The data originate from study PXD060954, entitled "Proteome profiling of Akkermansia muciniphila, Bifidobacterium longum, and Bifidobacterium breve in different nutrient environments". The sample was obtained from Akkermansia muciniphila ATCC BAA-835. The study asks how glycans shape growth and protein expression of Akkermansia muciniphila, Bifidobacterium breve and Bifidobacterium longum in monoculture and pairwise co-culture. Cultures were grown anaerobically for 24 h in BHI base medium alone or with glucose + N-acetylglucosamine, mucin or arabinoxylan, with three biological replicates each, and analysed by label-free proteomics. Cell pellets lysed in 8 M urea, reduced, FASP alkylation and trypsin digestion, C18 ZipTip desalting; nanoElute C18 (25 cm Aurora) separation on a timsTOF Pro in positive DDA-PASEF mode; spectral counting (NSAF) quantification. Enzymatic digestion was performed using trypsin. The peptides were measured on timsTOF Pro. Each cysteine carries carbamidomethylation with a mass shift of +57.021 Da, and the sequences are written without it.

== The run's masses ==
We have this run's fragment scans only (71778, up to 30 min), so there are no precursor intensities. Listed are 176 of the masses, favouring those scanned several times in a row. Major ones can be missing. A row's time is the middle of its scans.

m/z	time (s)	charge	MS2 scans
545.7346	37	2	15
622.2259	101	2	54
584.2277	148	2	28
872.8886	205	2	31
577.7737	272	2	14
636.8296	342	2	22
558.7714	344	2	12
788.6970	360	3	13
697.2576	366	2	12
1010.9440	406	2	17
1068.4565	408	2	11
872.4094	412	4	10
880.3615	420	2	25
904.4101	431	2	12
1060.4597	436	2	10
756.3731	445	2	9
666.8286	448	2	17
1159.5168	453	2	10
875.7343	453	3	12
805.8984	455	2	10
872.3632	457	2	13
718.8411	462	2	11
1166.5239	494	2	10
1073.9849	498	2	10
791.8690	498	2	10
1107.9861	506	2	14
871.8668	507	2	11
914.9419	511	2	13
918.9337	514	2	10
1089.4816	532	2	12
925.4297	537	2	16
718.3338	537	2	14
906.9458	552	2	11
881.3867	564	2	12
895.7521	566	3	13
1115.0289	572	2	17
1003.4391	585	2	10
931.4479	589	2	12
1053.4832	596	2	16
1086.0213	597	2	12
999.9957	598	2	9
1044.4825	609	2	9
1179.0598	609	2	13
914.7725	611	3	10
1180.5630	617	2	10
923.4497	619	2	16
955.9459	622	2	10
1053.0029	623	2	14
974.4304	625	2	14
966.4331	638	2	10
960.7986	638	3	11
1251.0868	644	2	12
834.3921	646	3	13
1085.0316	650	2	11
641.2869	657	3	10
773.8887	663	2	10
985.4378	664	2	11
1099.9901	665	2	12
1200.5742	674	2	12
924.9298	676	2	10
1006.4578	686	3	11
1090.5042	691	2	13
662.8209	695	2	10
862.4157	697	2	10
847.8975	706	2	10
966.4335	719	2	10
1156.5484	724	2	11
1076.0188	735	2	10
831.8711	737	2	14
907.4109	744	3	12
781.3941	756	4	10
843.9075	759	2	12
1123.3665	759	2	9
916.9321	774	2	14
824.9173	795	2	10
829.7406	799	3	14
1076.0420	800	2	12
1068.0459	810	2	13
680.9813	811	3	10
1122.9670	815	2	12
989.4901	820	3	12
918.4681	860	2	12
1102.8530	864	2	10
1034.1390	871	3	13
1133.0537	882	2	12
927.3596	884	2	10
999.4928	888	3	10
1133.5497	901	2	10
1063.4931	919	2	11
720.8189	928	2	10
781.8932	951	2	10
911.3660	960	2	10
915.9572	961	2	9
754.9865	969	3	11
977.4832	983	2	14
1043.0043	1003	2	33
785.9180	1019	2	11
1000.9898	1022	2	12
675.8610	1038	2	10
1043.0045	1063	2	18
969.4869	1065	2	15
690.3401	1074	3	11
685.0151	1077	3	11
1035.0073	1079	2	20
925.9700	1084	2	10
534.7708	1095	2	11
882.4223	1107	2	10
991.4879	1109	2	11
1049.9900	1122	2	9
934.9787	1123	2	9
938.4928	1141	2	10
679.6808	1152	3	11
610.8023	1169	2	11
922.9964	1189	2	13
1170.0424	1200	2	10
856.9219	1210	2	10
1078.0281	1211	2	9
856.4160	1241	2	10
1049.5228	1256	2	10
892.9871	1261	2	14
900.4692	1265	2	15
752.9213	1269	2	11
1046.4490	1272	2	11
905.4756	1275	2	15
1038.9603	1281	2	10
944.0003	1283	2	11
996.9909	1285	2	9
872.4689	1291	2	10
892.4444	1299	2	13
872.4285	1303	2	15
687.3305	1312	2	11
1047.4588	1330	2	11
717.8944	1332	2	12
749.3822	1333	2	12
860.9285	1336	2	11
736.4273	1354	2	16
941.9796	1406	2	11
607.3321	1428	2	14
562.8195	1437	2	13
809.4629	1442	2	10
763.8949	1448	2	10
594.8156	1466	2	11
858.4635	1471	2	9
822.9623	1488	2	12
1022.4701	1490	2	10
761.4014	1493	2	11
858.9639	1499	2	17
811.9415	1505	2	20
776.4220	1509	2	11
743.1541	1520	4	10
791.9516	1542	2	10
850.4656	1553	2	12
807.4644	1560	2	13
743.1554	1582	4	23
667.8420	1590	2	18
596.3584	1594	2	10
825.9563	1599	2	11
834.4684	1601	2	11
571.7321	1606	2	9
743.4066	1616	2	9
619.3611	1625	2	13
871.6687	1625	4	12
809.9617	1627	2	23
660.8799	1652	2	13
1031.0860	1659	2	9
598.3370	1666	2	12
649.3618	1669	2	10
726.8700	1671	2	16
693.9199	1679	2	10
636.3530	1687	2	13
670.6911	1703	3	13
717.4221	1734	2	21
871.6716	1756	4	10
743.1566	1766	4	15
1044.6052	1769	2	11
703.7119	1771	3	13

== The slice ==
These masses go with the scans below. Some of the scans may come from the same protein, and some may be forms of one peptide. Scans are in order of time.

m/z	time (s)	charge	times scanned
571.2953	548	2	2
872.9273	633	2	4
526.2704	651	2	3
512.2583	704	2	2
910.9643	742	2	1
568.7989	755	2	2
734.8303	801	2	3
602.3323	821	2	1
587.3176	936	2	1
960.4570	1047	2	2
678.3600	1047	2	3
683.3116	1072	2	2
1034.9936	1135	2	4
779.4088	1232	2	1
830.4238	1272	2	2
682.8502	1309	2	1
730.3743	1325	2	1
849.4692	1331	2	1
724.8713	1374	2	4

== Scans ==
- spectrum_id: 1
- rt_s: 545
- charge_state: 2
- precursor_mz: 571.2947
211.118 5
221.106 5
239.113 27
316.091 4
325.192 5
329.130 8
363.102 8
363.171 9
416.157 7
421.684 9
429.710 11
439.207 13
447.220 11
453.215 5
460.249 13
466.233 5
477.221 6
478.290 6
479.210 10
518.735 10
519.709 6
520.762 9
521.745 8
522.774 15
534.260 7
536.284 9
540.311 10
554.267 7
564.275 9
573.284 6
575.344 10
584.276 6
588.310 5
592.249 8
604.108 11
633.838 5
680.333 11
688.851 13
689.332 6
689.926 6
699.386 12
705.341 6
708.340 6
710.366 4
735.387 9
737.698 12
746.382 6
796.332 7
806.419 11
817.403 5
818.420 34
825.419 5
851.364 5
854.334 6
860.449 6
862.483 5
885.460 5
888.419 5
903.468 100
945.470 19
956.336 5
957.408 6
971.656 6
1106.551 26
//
ID: THPACSVTLR, probability 90%
From: Peptidase A24A domain protein (Amuc_1503, B2UL51)
Annotated peaks: a2 211.118; b2-H2O 221.106; b2 239.113; int. PACS 416.157; y9++ 520.762; y5 575.344; y6 735.387; y7 806.419; y8-H2O 885.460; y8 903.468

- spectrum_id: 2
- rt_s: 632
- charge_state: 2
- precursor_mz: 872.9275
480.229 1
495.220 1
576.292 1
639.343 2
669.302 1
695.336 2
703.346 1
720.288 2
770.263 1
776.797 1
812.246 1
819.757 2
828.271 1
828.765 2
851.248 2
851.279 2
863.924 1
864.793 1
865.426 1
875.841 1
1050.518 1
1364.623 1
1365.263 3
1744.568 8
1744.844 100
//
ID: none found

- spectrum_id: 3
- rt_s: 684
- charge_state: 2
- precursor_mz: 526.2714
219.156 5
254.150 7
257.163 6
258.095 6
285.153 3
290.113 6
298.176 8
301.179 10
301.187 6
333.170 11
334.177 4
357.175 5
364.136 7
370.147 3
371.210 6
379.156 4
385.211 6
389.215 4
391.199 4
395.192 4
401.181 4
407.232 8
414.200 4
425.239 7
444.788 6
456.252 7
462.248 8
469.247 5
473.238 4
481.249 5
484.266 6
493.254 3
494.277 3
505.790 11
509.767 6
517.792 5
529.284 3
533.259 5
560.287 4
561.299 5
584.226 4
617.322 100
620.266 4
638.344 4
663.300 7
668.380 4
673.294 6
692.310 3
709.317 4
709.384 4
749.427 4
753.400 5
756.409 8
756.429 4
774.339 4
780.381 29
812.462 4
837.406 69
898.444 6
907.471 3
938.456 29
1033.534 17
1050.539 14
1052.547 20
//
ID: LTGYGGGLDAK, probability 90%
From: Methylated-DNA--protein-cysteine methyltransferase (Amuc_1567, B2ULK1)
Annotated peaks: b3-H2O 254.150; int. GLDA 357.175; y7 617.322; y8 780.381; y9 837.406; y10 938.456

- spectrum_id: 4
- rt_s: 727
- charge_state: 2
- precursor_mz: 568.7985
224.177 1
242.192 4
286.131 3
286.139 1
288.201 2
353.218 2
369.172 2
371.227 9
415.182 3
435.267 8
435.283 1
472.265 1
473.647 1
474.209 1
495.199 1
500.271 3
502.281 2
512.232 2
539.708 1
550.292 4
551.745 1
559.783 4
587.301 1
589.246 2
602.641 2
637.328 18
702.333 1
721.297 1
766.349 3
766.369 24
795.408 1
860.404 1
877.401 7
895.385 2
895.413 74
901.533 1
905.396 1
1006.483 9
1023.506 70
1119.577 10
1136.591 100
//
ID: IKEESDFLR, probability 99%
From: Sulfite reductase (NADPH) (Amuc_1294, B2URN3)
Annotated peaks: b2-H2O 224.177; y2 288.201; b3-H2O 353.218; b3 371.227; y3 435.267; b4 500.271; y4 550.292; b5 587.301; y5 637.328; b6 702.333; y6 766.369; y7-H2O 877.401; y7 895.413; y8-NH3 1006.483; y8 1023.506; precursor 1136.591

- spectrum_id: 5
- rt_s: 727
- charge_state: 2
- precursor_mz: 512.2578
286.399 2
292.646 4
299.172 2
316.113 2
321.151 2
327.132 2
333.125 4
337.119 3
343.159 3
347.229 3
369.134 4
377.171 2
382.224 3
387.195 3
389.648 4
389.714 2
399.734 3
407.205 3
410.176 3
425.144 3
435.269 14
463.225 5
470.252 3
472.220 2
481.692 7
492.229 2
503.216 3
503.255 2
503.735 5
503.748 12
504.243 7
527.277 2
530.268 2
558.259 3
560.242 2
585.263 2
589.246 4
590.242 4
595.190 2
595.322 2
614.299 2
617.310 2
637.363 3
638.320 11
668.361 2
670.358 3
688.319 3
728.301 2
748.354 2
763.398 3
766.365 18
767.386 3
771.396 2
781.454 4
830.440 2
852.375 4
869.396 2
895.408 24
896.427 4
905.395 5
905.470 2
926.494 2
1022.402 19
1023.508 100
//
Compared with scan 4, the neutral mass is about 113.08 Da lighter. Recurring here: that scan's y3, y6 and y7. Moved by the same mass: scan 4's b4 to 387.195 (b3 here), b6 to 589.246 (b5 here).
ID: KEESDFLR, probability 90%
From: Sulfite reductase (NADPH) (Amuc_1294, B2URN3)
Annotated peaks: b3 387.195; y3 435.269; precursor-H2O++ 503.255; precursor-NH3++ 503.748; b5 589.246; y6-H2O 748.354; y6 766.365; y7 895.408; precursor 1023.508

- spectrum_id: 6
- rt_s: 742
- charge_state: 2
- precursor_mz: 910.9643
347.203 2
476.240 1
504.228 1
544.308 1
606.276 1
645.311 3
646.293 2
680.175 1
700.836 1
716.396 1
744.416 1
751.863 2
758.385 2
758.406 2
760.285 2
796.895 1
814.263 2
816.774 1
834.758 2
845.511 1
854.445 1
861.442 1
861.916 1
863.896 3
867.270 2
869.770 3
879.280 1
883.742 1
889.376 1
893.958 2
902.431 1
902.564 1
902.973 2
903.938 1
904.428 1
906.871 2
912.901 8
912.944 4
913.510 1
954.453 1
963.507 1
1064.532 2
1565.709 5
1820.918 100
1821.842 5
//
ID: DIHHAAITTIAASGDATR, probability 90%
From: Sulfite reductase (NADPH) (Amuc_1294, B2URN3)
Annotated peaks: y3 347.203; y6 606.276; b6 645.311; b7 758.385; y16++ 796.895; y9 861.442; precursor-NH3++ 902.431; precursor 1820.918

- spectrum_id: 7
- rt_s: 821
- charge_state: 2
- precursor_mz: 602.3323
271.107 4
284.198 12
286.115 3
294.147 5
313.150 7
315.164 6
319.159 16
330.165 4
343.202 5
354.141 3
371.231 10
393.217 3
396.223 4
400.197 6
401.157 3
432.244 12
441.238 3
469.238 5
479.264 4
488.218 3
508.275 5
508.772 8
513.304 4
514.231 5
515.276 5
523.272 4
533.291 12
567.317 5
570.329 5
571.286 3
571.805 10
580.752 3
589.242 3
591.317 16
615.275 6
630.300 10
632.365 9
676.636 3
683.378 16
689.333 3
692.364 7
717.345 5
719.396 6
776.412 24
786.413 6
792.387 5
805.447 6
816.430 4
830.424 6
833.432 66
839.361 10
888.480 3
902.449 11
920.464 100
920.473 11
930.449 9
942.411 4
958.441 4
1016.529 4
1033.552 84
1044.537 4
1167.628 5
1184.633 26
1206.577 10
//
ID: AVLSGGSVTIDGK, probability 85%; or AVISGGSVTIDGK, probability 15%
From: Peptidase A24A domain protein (Amuc_1503, B2UL51)
Annotated peaks for the first candidate: b3 284.198; int. LSGG 315.164; y3 319.159; int. TID 330.165; b4 371.231; y4 432.244; y11-H2O++ 508.275; y11-NH3++ 508.772; y5-H2O 515.276; y5 533.291; y6 632.365; y7 719.396; y8 776.412; y9 833.432; y10-H2O 902.449; y10 920.464; y11-NH3 1016.529; y11 1033.552

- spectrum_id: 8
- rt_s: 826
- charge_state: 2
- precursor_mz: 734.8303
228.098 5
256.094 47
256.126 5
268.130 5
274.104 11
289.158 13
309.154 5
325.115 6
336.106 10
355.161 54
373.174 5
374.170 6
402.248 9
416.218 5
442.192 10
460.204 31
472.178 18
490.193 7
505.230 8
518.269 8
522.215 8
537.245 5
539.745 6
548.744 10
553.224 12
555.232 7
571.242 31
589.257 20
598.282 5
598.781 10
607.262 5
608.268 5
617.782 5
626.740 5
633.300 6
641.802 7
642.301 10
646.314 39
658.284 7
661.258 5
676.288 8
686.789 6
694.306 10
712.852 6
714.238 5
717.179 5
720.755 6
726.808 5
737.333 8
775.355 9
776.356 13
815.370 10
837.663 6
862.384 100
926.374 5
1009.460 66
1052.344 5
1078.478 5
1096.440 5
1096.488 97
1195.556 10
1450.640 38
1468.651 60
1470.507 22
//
ID: DASVSFSEEDINR, probability 99%
From: Uncharacterized protein (Amuc_0352, B2UMY5)
Annotated peaks: b3-H2O 256.094; b3 274.104; y2 289.158; b4-H2O 355.161; b4 373.174; y3 402.248; b5-H2O 442.192; b5 460.204; y8++ 505.230; y9-H2O++ 539.745; y9++ 548.744; b6-H2O 589.257; y10++ 598.282; b6 607.262; y11++ 641.802; y11++ isotope 642.301; y5 646.314; b7-H2O 676.288; b7 694.306; y6 775.355; y7 862.384; y8 1009.460; y9-H2O 1078.478; y9 1096.488; y10 1195.556; precursor 1468.651

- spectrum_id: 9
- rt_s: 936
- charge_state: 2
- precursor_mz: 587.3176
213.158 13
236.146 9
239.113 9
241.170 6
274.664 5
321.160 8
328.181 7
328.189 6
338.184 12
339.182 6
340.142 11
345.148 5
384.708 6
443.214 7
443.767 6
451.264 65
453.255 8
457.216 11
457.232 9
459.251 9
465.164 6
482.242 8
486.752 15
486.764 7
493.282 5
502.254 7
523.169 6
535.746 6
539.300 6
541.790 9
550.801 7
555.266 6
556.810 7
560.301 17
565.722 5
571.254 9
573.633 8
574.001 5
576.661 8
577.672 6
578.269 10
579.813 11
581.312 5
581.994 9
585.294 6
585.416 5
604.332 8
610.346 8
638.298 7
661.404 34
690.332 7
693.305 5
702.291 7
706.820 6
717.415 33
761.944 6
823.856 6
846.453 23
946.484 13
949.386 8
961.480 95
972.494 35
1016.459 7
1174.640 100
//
ID: LVDELESQLK, probability 60%; or other, probability 40%
From: Sulfite reductase (NADPH) (Amuc_1294, B2URN3), if the peptide is right
Annotated peaks: b2 213.158; b3 328.189; b4 457.232; y5 604.332; y6 717.415; y7 846.453; y8 961.480

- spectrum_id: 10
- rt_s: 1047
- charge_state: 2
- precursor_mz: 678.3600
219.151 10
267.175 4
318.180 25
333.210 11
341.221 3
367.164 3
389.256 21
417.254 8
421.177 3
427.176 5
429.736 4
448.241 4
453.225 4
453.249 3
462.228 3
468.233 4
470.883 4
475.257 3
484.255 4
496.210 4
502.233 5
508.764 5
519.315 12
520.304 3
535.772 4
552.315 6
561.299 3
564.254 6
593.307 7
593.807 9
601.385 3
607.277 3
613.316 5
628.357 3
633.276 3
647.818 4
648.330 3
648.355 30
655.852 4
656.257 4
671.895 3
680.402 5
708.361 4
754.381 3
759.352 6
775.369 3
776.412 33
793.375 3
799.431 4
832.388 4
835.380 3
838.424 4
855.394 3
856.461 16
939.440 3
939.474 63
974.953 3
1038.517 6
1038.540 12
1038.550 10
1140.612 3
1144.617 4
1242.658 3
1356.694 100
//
ID: LGFVYQESVSVK, probability 99%
From: Sulfite reductase (NADPH) (Amuc_1294, B2URN3)
Annotated peaks: b3 318.180; y3 333.210; a4 389.256; b4 417.254; y5 519.315; y10++ 593.307; y10++ isotope 593.807; y11-NH3++ 613.316; y6 648.355; b6 708.361; y7 776.412; y8 939.474; y9 1038.550; y11 1242.658

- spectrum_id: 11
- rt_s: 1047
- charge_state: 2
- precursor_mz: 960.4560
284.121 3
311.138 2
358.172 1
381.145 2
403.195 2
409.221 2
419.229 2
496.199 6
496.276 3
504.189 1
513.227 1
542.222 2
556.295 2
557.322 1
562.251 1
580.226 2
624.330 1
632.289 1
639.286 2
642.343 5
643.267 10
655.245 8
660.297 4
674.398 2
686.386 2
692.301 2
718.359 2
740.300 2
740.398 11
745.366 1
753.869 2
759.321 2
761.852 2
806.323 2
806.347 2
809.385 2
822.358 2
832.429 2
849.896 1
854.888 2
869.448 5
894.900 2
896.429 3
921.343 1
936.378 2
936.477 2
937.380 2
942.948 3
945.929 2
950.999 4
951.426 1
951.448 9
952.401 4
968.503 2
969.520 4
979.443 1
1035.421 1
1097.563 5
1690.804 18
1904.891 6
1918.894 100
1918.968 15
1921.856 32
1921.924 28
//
ID: QTPEGFYEVEPSGLNPR, probability 99%
From: L,D-TPase catalytic domain-containing protein (Amuc_0582, B2UPE2)
Annotated peaks: int. PEG 284.121; b5-NH3 496.199; b5 513.227; b6-NH3 643.267; b6 660.297; y7 740.398; b7-NH3 806.347; y8 869.448; y16++ 896.429; precursor-H2O++ 951.448; b8 952.401; y9 968.503; y10 1097.563; y15 1690.804

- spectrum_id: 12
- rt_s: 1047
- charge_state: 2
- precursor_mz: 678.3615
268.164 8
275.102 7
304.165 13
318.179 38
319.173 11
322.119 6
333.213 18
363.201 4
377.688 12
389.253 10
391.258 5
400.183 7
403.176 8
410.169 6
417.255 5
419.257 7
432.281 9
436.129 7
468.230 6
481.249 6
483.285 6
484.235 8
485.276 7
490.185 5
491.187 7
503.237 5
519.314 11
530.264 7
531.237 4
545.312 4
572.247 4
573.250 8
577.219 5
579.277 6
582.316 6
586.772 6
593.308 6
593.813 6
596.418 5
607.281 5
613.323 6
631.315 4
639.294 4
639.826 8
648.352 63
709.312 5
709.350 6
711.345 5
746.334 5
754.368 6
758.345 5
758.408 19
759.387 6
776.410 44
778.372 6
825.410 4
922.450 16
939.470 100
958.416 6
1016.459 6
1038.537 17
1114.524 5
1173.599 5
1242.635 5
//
The same precursor as scan 10 and at about the same time. Recurring here: that scan's y3, y5, y6, y7, y8, y9, y10++ and y11.
ID: LGFVYQESVSVK, probability 99%
From: Sulfite reductase (NADPH) (Amuc_1294, B2URN3)
Annotated peaks: int. GFV 304.165; b3 318.179; y3 333.213; a4 389.253; b4 417.255; y4 432.281; y5 519.314; y10++ 593.308; y10++ isotope 593.813; y6 648.352; y7-H2O 758.408; y7-NH3 759.387; y7 776.410; y8-NH3 922.450; y8 939.470; y9 1038.537; y11 1242.635

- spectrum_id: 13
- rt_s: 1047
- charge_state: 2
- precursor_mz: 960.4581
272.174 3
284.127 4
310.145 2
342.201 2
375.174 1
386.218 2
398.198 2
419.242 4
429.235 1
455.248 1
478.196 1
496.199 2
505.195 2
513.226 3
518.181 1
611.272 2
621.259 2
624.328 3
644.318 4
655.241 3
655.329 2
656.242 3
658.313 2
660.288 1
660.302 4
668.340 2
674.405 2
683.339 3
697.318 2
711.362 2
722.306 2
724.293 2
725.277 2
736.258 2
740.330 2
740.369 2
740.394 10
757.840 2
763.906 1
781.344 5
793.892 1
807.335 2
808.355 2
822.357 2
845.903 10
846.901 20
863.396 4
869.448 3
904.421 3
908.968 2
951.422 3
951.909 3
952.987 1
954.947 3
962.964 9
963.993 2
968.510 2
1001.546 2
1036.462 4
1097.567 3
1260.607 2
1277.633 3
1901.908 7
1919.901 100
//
Same precursor as scan 11 and at about the same time. Recurring here: that scan's b5, b6, y7, y8, y9 and y10.
ID: QTPEGFYEVEPSGLNPR, probability 99%
From: L,D-TPase catalytic domain-containing protein (Amuc_0582, B2UPE2)
Annotated peaks: y2 272.174; b3-NH3 310.145; y3 386.218; b5-NH3 496.199; b5 513.226; b6 660.302; y7 740.394; y15++ 845.903; y8 869.448; y9 968.510; y10 1097.567; y11 1260.607; precursor 1919.901

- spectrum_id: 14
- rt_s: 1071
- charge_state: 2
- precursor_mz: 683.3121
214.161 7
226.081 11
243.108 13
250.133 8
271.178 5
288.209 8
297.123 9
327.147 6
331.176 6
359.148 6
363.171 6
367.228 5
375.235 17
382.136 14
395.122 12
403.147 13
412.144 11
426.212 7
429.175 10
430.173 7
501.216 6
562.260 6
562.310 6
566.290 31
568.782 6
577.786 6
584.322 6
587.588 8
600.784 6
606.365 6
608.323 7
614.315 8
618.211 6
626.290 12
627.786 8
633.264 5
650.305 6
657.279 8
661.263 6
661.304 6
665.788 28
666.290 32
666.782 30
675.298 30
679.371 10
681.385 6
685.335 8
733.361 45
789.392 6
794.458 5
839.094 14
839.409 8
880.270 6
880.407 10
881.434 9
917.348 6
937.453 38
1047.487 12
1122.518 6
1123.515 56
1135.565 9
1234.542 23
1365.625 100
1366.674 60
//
ID: NQGEGFGDWSIR, probability 90%
From: Sulfite reductase (NADPH) (Amuc_1294, B2URN3)
Annotated peaks: b2-NH3 226.081; b2 243.108; y2-NH3 271.178; y3 375.235; b4-NH3 412.144; b4 429.175; y10++ 562.260; y11++ 626.290; b6 633.264; y6 733.361; y8 937.453; y10 1123.515; y11-NH3 1234.542; precursor 1365.625

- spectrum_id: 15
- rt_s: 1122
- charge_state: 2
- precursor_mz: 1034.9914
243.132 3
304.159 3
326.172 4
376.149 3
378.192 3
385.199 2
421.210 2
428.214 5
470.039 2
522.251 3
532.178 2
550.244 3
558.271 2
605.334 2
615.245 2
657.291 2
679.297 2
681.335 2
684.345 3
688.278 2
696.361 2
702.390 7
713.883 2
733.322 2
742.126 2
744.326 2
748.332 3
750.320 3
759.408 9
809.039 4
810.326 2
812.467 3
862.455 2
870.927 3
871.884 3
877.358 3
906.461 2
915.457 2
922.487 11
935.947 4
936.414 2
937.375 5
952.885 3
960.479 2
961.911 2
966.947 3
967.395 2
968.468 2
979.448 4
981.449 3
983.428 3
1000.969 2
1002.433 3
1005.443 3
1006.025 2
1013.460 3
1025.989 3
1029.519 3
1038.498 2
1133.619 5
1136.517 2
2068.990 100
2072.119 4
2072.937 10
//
ID: IYSGEEEEPLYGPGYLPR, probability 90%
From: Sulfite reductase (NADPH) (Amuc_1294, B2URN3)
Annotated peaks: b4 421.210; a5 522.251; b5 550.244; y5 605.334; b6 679.297; y6 702.390; y7 759.408; y8 922.487; b8 937.375; precursor-H2O++ 1025.989; precursor 2068.990

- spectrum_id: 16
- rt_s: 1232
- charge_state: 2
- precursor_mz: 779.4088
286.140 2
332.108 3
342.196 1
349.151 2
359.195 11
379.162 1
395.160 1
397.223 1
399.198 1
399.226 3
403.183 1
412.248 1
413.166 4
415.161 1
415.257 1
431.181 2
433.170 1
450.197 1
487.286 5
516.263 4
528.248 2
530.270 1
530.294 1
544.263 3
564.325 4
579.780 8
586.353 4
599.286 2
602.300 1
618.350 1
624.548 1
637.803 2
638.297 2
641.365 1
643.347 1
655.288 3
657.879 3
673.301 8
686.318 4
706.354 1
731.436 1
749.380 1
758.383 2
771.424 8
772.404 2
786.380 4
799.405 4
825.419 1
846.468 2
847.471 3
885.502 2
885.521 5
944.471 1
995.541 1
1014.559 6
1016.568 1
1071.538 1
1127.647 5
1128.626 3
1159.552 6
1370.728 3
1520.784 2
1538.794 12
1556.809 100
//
ID: EDSVLELWVKPDK, probability 99%
From: L,D-TPase catalytic domain-containing protein (Amuc_0582, B2UPE2)
Annotated peaks: b3 332.108; y3 359.195; a4 403.183; b4-H2O 413.166; b4 431.181; y4 487.286; a5 516.263; b5 544.263; y9++ 564.325; y5 586.353; b6-H2O 655.288; b6 673.301; b12++ 706.354; b7 786.380; y7 885.521; y8 1014.559; b9 1071.538; y9 1127.647
Probable second peptide in the scan: ANYTLFDLSDKLR (2+, m/z 778.41): b3 349.151; b4 450.197; y6 731.436; y7 846.468; y11 1370.728

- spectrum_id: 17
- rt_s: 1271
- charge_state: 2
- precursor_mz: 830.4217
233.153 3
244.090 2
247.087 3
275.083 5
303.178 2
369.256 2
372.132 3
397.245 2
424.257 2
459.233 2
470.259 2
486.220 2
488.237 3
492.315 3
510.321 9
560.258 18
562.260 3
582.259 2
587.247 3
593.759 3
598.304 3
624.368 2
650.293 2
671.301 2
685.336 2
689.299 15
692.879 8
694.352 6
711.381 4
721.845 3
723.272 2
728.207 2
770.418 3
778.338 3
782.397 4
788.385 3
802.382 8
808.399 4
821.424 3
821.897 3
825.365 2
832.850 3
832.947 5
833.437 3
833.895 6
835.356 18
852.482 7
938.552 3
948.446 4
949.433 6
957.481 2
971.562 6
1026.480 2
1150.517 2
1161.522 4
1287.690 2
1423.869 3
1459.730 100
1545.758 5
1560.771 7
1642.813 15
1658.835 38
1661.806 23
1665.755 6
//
ID: VTPVLNSFLEPCGAR, probability 90%
From: L,D-TPase catalytic domain-containing protein (Amuc_0582, B2UPE2)
Annotated peaks: y3 303.178; b4 397.245; b5-H2O 492.315; b5 510.321; y5 560.258; b6 624.368; y6-H2O 671.301; y6 689.299; y13-NH3++ 721.845; y7 802.382; precursor-H2O++ 821.424; precursor-NH3++ 821.897; b9 971.562; y10 1150.517; y13 1459.730; y14 1560.771
Probable second peptide in the scan: NCPLILLGECNLDK (2+, m/z 829.91): b3 372.132; b6 711.381; y6 778.338; y7 835.356; y8 948.446; y11 1287.690

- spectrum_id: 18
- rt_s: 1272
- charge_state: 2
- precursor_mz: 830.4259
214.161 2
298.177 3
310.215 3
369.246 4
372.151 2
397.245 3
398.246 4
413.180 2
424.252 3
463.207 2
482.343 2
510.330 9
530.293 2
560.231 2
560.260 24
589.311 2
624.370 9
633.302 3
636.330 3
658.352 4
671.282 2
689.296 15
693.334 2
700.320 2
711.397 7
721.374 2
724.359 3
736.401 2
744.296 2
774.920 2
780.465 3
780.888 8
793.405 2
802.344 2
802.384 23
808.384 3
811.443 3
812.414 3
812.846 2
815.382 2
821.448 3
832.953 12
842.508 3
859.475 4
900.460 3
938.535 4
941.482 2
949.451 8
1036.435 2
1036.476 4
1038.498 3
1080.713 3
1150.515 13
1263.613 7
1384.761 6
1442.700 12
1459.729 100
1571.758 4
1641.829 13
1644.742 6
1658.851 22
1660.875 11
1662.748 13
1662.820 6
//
Same precursor as scan 17 and at about the same time. Shared peaks include scan 17's b4, b5, b6, y5, y6, y7, y10 and y13.
ID: VTPVLNSFLEPCGAR, probability 99%
From: L,D-TPase catalytic domain-containing protein (Amuc_0582, B2UPE2)
Annotated peaks: b3 298.177; a4 369.246; b4 397.245; int. PVLN 424.252; y4 463.207; b5 510.330; y5 560.260; b6 624.370; int. PVLNSF 658.352; y6-H2O 671.282; y6 689.296; b7 711.397; y13-H2O++ 721.374; y14++ 780.888; y7 802.384; y8 949.451; y9 1036.476; y10 1150.515; y11 1263.613; y13-NH3 1442.700; y13 1459.729

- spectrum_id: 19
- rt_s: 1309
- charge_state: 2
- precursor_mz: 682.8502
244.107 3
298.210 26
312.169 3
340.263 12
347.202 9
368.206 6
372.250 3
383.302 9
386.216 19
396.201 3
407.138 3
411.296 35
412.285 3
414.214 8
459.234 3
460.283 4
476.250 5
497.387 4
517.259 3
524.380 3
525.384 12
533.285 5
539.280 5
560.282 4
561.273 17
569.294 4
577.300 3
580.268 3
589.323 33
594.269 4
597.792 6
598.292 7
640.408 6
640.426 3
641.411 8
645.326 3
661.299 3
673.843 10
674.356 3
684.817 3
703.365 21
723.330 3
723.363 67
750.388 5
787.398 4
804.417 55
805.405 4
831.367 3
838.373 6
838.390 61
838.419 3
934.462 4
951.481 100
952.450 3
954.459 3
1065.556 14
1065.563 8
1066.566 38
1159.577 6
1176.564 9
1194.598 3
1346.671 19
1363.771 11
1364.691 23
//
ID: GLGWFTNELATR, probability 99%
From: Sulfite reductase (NADPH) (Amuc_1294, B2URN3)
Annotated peaks: y3 347.202; a4 386.216; b4-H2O 396.201; b4 414.214; y4 460.283; y8++ 476.250; a5 533.285; y9-H2O++ 560.282; b5 561.273; y9++ 569.294; y5 589.323; y10++ 597.792; y10++ isotope 598.292; y11-H2O++ 645.326; precursor-H2O++ 673.843; y6 703.365; y7-NH3 787.398; y7 804.417; y8-NH3 934.462; y8 951.481; y10-H2O 1176.564; y10 1194.598; precursor 1364.691
Probable second peptide in the scan: LAILLDPSSSAFK (2+, m/z 681.38): b3 298.210; b4 411.296; b5 524.380; y5 539.280; y7 723.363; y8 838.390

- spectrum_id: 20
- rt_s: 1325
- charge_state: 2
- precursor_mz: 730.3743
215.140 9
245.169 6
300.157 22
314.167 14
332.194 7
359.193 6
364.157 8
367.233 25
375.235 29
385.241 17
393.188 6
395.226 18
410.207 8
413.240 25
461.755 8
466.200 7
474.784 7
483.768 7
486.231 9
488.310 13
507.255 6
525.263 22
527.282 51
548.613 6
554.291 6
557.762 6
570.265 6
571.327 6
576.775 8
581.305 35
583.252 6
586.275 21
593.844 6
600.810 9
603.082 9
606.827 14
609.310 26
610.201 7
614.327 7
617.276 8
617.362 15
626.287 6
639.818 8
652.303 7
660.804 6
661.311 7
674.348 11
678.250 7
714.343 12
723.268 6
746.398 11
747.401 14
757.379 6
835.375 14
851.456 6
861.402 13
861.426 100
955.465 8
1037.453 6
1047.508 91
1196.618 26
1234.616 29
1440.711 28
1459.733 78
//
ID: ELGLWDEEISIR, probability 99%
From: Sulfite reductase (NADPH) (Amuc_1294, B2URN3)
Annotated peaks: a2 215.140; b3 300.157; y3 375.235; a4 385.241; b4-H2O 395.226; b4 413.240; y4 488.310; b5-H2O 581.305; y10-NH3++ 600.810; y10++ 609.310; y5 617.362; b6 714.343; y6 746.398; y7 861.426; y8 1047.508; precursor 1459.733

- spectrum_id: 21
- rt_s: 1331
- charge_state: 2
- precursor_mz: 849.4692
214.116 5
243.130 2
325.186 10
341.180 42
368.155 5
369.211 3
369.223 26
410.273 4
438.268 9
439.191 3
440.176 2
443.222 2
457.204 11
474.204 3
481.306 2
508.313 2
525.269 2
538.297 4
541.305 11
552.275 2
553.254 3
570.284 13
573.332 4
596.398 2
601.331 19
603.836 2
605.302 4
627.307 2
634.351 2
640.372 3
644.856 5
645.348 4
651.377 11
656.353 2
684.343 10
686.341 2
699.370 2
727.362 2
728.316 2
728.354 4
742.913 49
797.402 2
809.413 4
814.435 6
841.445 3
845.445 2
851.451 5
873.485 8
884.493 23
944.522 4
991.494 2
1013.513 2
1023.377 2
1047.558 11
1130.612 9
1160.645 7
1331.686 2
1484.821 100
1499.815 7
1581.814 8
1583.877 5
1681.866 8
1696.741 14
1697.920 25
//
ID: NVPVQIYPFVPTPAR, probability 99%
From: L,D-TPase catalytic domain-containing protein (Amuc_0582, B2UPE2)
Annotated peaks: b2 214.116; int. PVQ 325.186; int. PVQI 438.268; b5 538.297; y5 541.305; int. PVQIY 601.331; b6-NH3 634.351; y6 640.372; y11++ 644.856; b6 651.377; y13++ 742.913; b7-NH3 797.402; b7 814.435; y8 884.493; y9 1047.558; y10 1160.645; y13 1484.821; y14 1583.877; precursor 1697.920
Probable second peptide in the scan: EAQGAIGTVYDLLPPR (2+, m/z 850.45): y3 369.223; b5 457.204; b6 570.284; b7 627.307; b8 728.354; y10 1130.612; y14 1499.815

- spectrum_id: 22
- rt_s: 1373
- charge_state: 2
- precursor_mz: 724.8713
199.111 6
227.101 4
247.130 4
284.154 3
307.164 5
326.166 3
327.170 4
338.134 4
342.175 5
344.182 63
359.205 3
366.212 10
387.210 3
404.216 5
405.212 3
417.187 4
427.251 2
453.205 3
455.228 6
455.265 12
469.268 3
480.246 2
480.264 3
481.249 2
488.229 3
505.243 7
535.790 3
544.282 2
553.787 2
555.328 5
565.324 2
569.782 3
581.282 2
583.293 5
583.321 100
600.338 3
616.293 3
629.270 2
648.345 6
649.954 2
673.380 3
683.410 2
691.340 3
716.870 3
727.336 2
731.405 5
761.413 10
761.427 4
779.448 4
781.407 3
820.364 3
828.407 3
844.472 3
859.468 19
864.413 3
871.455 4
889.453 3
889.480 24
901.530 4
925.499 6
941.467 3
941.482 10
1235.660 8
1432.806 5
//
ID: unknown

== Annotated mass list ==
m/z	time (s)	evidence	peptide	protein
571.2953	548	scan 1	THPACSVTLR	Peptidase A24A domain protein (B2UL51)
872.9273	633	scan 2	unknown	-
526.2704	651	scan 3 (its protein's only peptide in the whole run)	LTGYGGGLDAK	Methylated-DNA--protein-cysteine methyltransferase (B2ULK1) (rests on one peptide)
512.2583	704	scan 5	KEESDFLR	Sulfite reductase (NADPH) (B2URN3)
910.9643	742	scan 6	DIHHAAITTIAASGDATR	Sulfite reductase (NADPH) (B2URN3)
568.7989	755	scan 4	IKEESDFLR	Sulfite reductase (NADPH) (B2URN3)
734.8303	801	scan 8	DASVSFSEEDINR	Uncharacterized protein (B2UMY5)
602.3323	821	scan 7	AVLSGGSVTIDGK	Peptidase A24A domain protein (B2UL51)
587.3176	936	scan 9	LVDELESQLK (uncertain)	Sulfite reductase (NADPH) (B2URN3), if the peptide is right
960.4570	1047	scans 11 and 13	QTPEGFYEVEPSGLNPR	L,D-TPase catalytic domain-containing protein (B2UPE2)
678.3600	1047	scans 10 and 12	LGFVYQESVSVK	Sulfite reductase (NADPH) (B2URN3)
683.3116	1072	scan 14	NQGEGFGDWSIR	Sulfite reductase (NADPH) (B2URN3)
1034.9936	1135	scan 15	IYSGEEEEPLYGPGYLPR	Sulfite reductase (NADPH) (B2URN3)
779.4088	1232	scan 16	EDSVLELWVKPDK	L,D-TPase catalytic domain-containing protein (B2UPE2)
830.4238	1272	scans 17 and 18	VTPVLNSFLEPCGAR	L,D-TPase catalytic domain-containing protein (B2UPE2)
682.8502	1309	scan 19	GLGWFTNELATR	Sulfite reductase (NADPH) (B2URN3)
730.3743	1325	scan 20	ELGLWDEEISIR	Sulfite reductase (NADPH) (B2URN3)
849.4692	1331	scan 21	NVPVQIYPFVPTPAR	L,D-TPase catalytic domain-containing protein (B2UPE2)
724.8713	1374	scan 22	unknown	-

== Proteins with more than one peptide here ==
- Scans 1 and 7: 2 peptides of Peptidase A24A domain protein (Amuc_1503, B2UL51). These scans cover residues 238-260 of its 371 residues.
- Scans 4, 5, 6, 10, 12, 14, 15, 19 and 20: 8 peptides of Sulfite reductase (NADPH) (Amuc_1294, B2URN3). These scans cover residues 12-20, 126-143, 188-205, 306-317, 449-460, 499-510 and 528-539 of its 546 residues. Scan 9 may belong here too.
- Scans 11, 13, 16, 17, 18 and 21: 4 peptides of L,D-TPase catalytic domain-containing protein (Amuc_0582, B2UPE2). These scans cover residues 41-55, 67-79, 108-124 and 186-200 of its 244 residues.